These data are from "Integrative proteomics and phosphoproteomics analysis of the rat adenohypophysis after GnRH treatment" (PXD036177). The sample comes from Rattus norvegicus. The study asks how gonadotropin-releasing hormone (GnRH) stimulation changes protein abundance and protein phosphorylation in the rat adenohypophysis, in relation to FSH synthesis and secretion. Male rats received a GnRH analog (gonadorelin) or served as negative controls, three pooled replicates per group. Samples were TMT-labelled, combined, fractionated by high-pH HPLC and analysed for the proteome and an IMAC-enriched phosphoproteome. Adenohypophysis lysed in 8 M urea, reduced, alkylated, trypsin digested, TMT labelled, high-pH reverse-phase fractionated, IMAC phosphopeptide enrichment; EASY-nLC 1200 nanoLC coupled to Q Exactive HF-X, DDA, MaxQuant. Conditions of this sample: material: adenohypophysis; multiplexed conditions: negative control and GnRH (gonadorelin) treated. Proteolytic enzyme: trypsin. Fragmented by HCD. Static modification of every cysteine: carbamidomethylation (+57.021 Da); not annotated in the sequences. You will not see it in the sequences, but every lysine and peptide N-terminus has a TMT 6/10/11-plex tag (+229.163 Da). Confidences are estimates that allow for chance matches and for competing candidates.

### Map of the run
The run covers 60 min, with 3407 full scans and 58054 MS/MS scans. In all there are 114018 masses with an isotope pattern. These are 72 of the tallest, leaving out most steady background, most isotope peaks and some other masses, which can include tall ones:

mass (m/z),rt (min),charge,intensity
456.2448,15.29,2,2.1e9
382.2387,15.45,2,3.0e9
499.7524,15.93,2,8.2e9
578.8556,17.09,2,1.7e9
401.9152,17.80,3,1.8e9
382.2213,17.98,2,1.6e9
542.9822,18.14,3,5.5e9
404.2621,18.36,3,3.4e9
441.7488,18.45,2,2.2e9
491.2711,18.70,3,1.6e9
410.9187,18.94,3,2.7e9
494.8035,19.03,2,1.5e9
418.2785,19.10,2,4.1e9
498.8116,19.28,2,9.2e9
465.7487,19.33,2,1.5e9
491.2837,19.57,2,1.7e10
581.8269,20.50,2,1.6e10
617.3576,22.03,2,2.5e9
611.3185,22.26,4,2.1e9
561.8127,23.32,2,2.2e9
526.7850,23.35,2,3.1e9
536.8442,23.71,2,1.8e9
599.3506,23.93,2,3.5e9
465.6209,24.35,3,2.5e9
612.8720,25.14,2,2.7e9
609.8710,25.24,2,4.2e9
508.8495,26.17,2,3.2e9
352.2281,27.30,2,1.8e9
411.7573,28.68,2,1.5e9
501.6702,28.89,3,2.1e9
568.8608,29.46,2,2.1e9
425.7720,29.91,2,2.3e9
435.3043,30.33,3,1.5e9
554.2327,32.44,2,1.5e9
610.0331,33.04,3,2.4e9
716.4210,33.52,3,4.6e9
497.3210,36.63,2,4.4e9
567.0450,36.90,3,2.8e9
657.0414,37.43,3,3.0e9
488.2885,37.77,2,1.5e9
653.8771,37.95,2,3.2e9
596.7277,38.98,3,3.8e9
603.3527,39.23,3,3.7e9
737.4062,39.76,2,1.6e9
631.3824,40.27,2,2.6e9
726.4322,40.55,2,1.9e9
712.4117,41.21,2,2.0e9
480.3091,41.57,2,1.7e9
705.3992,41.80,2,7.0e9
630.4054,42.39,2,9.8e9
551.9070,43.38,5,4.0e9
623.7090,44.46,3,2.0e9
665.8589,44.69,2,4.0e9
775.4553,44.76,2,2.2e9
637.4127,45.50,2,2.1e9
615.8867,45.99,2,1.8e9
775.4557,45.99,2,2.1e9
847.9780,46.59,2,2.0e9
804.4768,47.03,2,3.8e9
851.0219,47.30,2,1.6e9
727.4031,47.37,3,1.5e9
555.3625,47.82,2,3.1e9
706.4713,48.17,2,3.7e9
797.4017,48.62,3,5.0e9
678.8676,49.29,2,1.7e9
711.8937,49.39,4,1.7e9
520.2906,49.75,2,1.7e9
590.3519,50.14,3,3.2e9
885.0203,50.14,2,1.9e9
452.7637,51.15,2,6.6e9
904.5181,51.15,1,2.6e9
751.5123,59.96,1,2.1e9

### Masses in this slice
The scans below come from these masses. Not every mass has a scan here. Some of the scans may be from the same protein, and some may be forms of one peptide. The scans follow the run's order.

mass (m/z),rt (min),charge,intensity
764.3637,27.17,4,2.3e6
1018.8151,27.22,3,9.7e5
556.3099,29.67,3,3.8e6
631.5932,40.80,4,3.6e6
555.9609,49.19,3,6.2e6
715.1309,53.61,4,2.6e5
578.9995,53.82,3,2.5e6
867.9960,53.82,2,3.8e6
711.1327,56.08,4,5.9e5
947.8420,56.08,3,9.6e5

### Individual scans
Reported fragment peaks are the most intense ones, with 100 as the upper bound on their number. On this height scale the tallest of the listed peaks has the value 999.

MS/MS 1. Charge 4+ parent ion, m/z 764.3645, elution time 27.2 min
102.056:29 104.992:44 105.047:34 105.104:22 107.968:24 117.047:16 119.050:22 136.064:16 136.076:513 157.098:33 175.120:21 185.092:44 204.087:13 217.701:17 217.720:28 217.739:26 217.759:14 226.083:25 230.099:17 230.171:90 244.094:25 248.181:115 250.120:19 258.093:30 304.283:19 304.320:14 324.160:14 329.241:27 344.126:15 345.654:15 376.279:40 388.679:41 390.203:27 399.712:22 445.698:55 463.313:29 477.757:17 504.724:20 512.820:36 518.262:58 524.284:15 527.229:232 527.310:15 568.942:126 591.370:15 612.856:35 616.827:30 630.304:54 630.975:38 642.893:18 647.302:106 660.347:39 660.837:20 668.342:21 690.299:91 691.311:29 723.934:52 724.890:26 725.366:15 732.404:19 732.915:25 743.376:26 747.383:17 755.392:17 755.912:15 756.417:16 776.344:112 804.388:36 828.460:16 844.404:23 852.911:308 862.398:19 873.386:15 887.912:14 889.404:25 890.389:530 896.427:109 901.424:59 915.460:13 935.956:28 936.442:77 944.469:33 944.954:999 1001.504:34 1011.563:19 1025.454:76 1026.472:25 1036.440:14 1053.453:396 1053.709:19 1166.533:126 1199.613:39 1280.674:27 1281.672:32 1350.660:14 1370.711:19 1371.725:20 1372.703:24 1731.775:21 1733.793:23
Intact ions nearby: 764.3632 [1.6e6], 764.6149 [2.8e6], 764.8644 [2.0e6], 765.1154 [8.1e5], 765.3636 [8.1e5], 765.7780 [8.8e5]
Interpretation: CQEENYLPSPCQSGQKPCGSGGR
Assignment confidence: very strong
Identified fragments:
175.120	y1
690.299	y7
345.654	y7^2
524.284	y8^2
616.827	y10^2
660.347	y11^2
804.388	y13^2
852.911	y14^2
568.942	y14^3
896.427	y15^2
944.954	y16^2
630.304	y16^3
1001.504	y17^2
390.203	b1
518.262	b2
647.302	b3
776.344	b4
890.389	b5
1053.453	b6
1166.533	b7
844.404	y14-17^2
887.912	y15-17^2
935.956	y16-18^2
936.442	y16-17^2
1036.440	b6-17
862.398	a5
1025.454	a6
157.098	internal PS-28
185.092	internal PS
226.083	internal EN-18
230.099	internal PC-28
244.094	internal EN
258.093	internal PC
102.056	E immonium
136.076	Y immonium
230.171	whole tag

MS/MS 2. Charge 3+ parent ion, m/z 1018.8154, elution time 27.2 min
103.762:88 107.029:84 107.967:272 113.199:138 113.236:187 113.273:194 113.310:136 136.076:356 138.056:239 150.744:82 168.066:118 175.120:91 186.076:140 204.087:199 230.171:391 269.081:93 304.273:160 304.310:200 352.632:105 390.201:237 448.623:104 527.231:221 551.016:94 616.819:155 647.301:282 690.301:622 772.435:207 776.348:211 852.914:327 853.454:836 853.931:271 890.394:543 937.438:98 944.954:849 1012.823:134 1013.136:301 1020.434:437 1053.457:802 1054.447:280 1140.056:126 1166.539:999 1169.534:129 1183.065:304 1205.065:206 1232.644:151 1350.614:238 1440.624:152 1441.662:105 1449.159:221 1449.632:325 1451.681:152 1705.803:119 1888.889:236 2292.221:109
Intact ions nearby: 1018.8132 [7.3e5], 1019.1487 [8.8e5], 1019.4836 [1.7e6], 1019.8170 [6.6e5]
The same neutral mass as scan 1, at another charge and at about the same time. Shared peaks include that scan's b5, b6, b7, y1, y7, y10^2, y14^2 and y16^2.
Interpretation: CQEENYLPSPCQSGQKPCGSGGR
Assignment confidence: strong
Identified fragments:
175.120	y1
690.301	y7
1232.644	y10
616.819	y10^2
852.914	y14^2
1888.889	y16
944.954	y16^2
1140.056	y19^2
390.201	b1
647.301	b3
776.348	b4
890.394	b5
1053.457	b6
1166.539	b7
1350.614	b9
1183.065	b16^2
1012.823	parent-18^3
1013.136	parent-17^3
136.076	Y immonium
230.171	whole tag

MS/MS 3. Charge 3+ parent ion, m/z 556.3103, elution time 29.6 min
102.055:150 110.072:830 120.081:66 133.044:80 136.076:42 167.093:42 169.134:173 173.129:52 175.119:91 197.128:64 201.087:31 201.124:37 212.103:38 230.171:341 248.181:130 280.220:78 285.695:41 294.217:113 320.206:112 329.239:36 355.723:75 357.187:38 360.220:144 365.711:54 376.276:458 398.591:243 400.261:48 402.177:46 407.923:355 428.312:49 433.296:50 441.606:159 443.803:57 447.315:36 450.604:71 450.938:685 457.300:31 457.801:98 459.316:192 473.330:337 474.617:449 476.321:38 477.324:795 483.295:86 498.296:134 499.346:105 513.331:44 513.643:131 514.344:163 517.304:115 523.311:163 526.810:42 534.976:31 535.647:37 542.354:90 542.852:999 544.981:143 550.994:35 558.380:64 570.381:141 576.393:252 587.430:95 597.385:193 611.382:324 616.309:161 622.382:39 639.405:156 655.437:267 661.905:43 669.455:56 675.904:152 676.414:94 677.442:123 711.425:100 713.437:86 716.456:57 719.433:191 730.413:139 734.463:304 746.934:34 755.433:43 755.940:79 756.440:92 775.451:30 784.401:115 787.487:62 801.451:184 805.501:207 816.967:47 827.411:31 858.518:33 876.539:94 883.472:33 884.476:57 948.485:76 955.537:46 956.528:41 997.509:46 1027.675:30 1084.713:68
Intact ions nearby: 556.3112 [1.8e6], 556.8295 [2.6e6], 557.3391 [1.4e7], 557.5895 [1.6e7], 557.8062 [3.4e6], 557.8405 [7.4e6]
Interpretation: VVAACAM[+15.9949]PVM[+15.9949]K
Assignment confidence: strong
Identified fragments:
376.276	y1
523.311	y2
622.382	y3
719.433	y4
360.220	y4^2
329.239	b1
428.312	b2
499.346	b3
570.381	b4
730.413	b5
801.451	b6
948.485	b7
459.316	y2-64
558.380	y3-64
655.437	y4-64
534.976	parent-64^3
133.044	C(cam) immonium
230.171	whole tag

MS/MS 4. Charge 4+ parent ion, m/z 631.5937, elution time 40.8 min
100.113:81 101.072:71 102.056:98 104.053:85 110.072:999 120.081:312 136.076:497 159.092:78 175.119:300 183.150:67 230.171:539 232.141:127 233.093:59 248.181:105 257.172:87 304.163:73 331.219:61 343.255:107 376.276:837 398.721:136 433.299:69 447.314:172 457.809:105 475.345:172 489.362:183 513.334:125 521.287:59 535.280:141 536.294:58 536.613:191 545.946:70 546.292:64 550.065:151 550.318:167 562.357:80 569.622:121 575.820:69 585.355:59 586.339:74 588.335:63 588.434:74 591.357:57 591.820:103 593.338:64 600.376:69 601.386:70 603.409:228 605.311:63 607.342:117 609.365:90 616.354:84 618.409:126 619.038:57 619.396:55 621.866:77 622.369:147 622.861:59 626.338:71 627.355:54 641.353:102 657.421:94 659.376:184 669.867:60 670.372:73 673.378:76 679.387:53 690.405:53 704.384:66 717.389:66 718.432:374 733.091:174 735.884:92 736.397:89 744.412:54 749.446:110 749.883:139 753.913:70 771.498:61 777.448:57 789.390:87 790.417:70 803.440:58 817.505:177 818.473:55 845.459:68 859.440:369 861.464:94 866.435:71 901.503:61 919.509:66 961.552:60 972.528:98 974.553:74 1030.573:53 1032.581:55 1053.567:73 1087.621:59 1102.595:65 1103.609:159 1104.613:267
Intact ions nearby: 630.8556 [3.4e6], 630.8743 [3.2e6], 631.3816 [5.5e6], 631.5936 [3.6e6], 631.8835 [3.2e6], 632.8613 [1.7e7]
Interpretation: INMAHLCIVGCHAVN[+0.9840]GVAK
Assignment confidence: very strong
Identified fragments:
376.276	y1
447.314	y2
603.409	y4
718.432	y5
817.505	y6
343.255	b1
588.335	b3
659.376	b4
398.721	b5^2
535.280	b7^2
591.820	b8^2
641.353	b9^2
669.867	b10^2
749.883	b11^2
545.946	b12^3
569.622	b13^3
104.053	M immonium
110.072	H immonium
230.171	whole tag
670.372	b10^2 13C

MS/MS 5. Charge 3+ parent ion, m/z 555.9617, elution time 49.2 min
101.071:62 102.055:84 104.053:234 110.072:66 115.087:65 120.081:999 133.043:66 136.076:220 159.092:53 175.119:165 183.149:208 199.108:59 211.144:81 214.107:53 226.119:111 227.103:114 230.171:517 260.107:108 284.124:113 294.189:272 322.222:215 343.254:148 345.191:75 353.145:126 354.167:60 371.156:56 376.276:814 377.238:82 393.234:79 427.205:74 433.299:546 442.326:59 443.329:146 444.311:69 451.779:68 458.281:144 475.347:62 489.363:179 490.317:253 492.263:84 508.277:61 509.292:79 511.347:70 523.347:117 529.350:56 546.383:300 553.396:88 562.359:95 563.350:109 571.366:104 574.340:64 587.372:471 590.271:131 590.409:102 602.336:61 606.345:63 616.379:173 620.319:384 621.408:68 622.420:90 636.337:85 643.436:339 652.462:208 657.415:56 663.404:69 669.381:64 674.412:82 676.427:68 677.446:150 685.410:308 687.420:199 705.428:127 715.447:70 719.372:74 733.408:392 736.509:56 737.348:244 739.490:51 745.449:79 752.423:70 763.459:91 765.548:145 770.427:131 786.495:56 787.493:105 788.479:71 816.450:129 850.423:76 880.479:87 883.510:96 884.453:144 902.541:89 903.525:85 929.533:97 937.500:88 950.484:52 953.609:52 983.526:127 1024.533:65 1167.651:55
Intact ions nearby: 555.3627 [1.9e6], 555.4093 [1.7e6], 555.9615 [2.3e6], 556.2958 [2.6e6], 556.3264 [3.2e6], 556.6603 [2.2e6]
Interpretation: DIINMLFYHDR
Assignment confidence: very strong
Identified fragments:
175.119	y1
427.205	y3
214.107	y3^2
590.271	y4
850.423	y6
458.281	b2
571.366	b3
685.410	b4
816.450	b5
929.533	b6
657.415	a4
104.053	M immonium
110.072	H immonium
120.081	F immonium
136.076	Y immonium
230.171	whole tag
Probably mixed in: DFQLFGSPLGK, charge 3, m/z 556.33; its peaks: y1 376.276, y2 433.299, b2 492.263, y3 546.383, y4 643.436, b4 733.408, y6 787.493, b5 880.479, b6 937.500, b7 1024.533

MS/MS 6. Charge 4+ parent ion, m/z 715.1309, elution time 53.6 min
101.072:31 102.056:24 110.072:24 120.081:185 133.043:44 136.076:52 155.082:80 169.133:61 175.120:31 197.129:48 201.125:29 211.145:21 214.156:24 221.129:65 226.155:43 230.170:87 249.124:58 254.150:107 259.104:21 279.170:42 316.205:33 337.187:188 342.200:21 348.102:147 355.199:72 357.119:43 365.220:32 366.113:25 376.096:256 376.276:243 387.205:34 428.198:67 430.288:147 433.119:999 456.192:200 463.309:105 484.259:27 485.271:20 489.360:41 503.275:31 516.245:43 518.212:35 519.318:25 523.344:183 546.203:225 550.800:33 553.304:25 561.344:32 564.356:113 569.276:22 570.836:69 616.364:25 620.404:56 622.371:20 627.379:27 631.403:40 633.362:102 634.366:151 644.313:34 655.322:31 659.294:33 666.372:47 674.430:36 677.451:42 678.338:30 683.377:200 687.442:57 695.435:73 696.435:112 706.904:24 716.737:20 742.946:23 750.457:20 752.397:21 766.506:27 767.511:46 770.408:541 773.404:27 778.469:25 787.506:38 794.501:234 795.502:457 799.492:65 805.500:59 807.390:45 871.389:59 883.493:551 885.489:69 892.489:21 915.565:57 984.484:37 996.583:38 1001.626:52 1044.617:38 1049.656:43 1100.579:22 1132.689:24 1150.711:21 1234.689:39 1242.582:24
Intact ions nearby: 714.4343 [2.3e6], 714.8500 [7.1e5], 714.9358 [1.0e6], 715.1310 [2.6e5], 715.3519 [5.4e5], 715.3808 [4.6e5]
Interpretation: M[+15.9949]FMSELSGNIIDICPVGALTSK
Assignment confidence: moderate
Lower-ranked matches: MFM[+15.9949]SELSGNIIDICPVGALTSK (very weak)
Identified fragments under the best match:
376.276	y1
463.309	y2
564.356	y3
677.451	y4
805.500	y6
1001.626	y8
655.322	b3
871.389	b5
984.484	b6
1242.582	b9
885.489	y15-17^2
807.390	b5-64
102.056	E immonium
120.081	F immonium
133.043	C(cam) immonium
230.170	whole tag

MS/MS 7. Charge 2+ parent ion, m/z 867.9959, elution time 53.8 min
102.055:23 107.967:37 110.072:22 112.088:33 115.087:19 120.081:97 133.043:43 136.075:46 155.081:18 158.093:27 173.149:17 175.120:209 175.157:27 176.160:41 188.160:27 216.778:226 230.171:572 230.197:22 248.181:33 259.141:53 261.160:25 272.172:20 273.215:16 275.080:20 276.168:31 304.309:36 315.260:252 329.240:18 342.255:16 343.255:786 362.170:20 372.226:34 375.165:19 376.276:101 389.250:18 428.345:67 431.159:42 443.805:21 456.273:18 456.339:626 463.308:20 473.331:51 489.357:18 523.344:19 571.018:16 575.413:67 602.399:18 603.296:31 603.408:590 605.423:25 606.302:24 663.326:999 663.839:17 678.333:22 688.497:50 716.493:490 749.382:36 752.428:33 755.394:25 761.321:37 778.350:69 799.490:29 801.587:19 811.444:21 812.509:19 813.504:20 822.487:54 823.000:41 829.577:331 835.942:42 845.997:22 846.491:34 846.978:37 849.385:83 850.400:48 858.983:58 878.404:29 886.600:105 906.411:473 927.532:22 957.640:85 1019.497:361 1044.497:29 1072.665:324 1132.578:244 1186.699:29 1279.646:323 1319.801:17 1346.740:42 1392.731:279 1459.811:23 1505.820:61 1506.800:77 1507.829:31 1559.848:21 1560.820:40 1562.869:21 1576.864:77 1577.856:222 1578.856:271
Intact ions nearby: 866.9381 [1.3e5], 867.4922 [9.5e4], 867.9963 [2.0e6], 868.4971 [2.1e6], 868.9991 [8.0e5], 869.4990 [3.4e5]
Interpretation: LLFLLGADGGCITR
Assignment confidence: very strong
Identified fragments:
175.120	y1
276.168	y2
389.250	y3
606.302	y5
663.326	y6
778.350	y7
849.385	y8
906.411	y9
1019.497	y10
1132.578	y11
1279.646	y12
1392.731	y13
343.255	b1
456.339	b2
603.408	b3
716.493	b4
829.577	b5
886.600	b6
957.640	b7
1072.665	b8
1186.699	b10
1346.740	b11
1459.811	b12
158.093	y1-17
259.141	y2-17
372.226	y3-17
761.321	y7-17
315.260	a1
428.345	a2
575.413	a3
688.497	a4
801.587	a5
858.983	parent-18^2
261.160	internal LF
275.080	internal GGC
112.088	R-17 immonium
120.081	F immonium
133.043	C(cam) immonium
230.171	whole tag

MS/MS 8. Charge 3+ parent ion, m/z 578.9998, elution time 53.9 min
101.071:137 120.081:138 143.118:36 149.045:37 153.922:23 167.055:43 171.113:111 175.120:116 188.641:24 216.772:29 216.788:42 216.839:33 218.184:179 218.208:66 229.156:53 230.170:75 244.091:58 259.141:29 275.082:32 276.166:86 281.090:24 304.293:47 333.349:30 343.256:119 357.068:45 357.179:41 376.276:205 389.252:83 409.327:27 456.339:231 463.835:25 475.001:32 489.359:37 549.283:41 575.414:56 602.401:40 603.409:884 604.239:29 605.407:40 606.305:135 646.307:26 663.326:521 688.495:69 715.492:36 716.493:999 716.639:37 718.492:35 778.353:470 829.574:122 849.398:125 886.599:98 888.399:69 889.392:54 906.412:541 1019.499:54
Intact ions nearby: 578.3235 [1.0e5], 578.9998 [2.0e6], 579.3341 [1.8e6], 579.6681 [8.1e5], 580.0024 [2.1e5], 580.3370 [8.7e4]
The same neutral mass as scan 7, at another charge and at about the same time. Shared peaks include that scan's y2, y3, y5, y6, y7, y8, y9 and y10.
Interpretation: LLFLLGADGGCITR
Assignment confidence: very strong
Identified fragments:
175.120	y1
276.166	y2
389.252	y3
549.283	y4
606.305	y5
663.326	y6
778.353	y7
849.398	y8
906.412	y9
1019.499	y10
343.256	b1
456.339	b2
603.409	b3
716.493	b4
829.574	b5
886.599	b6
259.141	y2-17
888.399	y9-18
889.392	y9-17
575.414	a3
688.495	a4
143.118	internal LG-28
171.113	internal LG
275.082	internal GGC
357.179	internal LGAD
120.081	F immonium
230.170	whole tag

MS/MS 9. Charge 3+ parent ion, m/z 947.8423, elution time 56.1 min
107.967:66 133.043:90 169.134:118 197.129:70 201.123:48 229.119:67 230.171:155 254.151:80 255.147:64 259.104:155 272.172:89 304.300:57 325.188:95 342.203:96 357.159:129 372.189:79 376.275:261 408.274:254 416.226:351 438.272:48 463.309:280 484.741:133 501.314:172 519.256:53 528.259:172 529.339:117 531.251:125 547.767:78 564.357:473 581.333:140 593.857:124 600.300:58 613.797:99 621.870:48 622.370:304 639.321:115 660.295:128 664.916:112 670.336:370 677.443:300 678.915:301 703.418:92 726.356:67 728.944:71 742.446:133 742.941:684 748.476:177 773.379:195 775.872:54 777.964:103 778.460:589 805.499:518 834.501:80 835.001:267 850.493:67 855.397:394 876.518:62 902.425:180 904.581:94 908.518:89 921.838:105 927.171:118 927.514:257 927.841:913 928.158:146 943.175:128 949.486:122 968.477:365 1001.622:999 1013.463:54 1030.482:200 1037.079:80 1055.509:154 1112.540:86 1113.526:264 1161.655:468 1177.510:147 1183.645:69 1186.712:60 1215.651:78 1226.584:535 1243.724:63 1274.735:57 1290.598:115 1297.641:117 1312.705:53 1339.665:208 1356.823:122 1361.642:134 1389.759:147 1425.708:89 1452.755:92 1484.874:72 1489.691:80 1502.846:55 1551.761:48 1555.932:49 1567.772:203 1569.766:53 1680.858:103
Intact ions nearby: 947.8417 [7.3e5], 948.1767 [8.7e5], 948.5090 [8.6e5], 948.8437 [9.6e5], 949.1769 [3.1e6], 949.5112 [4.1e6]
Interpretation: MFMSELSGNIIDICPVGALTSK
Assignment confidence: very strong
Identified fragments:
376.275	y1
463.309	y2
564.357	y3
677.443	y4
748.476	y5
805.499	y6
904.581	y7
1001.622	y8
501.314	y8^2
1161.655	y9
581.333	y9^2
1274.735	y10
1389.759	y11
1502.846	y12
639.321	b3
726.356	b4
855.397	b5
968.477	b6
1055.509	b7
1112.540	b8
1226.584	b9
1339.665	b10
1452.755	b11
1567.772	b12
1680.858	b13
254.151	internal PVG
259.104	internal SGN
325.188	internal PVGA
342.203	internal IID
357.159	internal CPV
372.189	internal LSGN
438.272	internal PVGAL
133.043	C(cam) immonium
230.171	whole tag

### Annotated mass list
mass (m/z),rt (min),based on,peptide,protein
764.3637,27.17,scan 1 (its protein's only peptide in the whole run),CQEENYLPSPCQSGQKPCGSGGR,Oxt (or a close relative) (rests on one peptide)
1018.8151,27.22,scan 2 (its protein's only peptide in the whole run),CQEENYLPSPCQSGQKPCGSGGR,Oxt (or a close relative) (rests on one peptide)
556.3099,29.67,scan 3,VVAACAM[+15.9949]PVM[+15.9949]K,Ndufs1
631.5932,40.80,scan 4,INMAHLCIVGCHAVN[+0.9840]GVAK,Pygl
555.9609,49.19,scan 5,DIINMLFYHDR,Pygl
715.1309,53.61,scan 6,M[+15.9949]FMSELSGNIIDICPVGALTSK (site uncertain),Ndufs1
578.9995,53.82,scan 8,LLFLLGADGGCITR,Ndufs1
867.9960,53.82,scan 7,LLFLLGADGGCITR,Ndufs1
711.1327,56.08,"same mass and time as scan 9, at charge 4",MFMSELSGNIIDICPVGALTSK,Ndufs1
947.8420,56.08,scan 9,MFMSELSGNIIDICPVGALTSK,Ndufs1

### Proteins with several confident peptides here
- Scans 3, 6, 7, 8 and 9: 3 peptides of NADH-ubiquinone oxidoreductase 75 kDa subunit, mitochondrial (Ndufs1, Q66HF1). These scans cover residues 88-98, 213-234 and 544-557 of its 727 residues.
- Scans 4 and 5: 2 peptides of Glycogen phosphorylase, liver form (Pygl, P09811). These scans cover residues 440-458 and 761-771 of its 850 residues.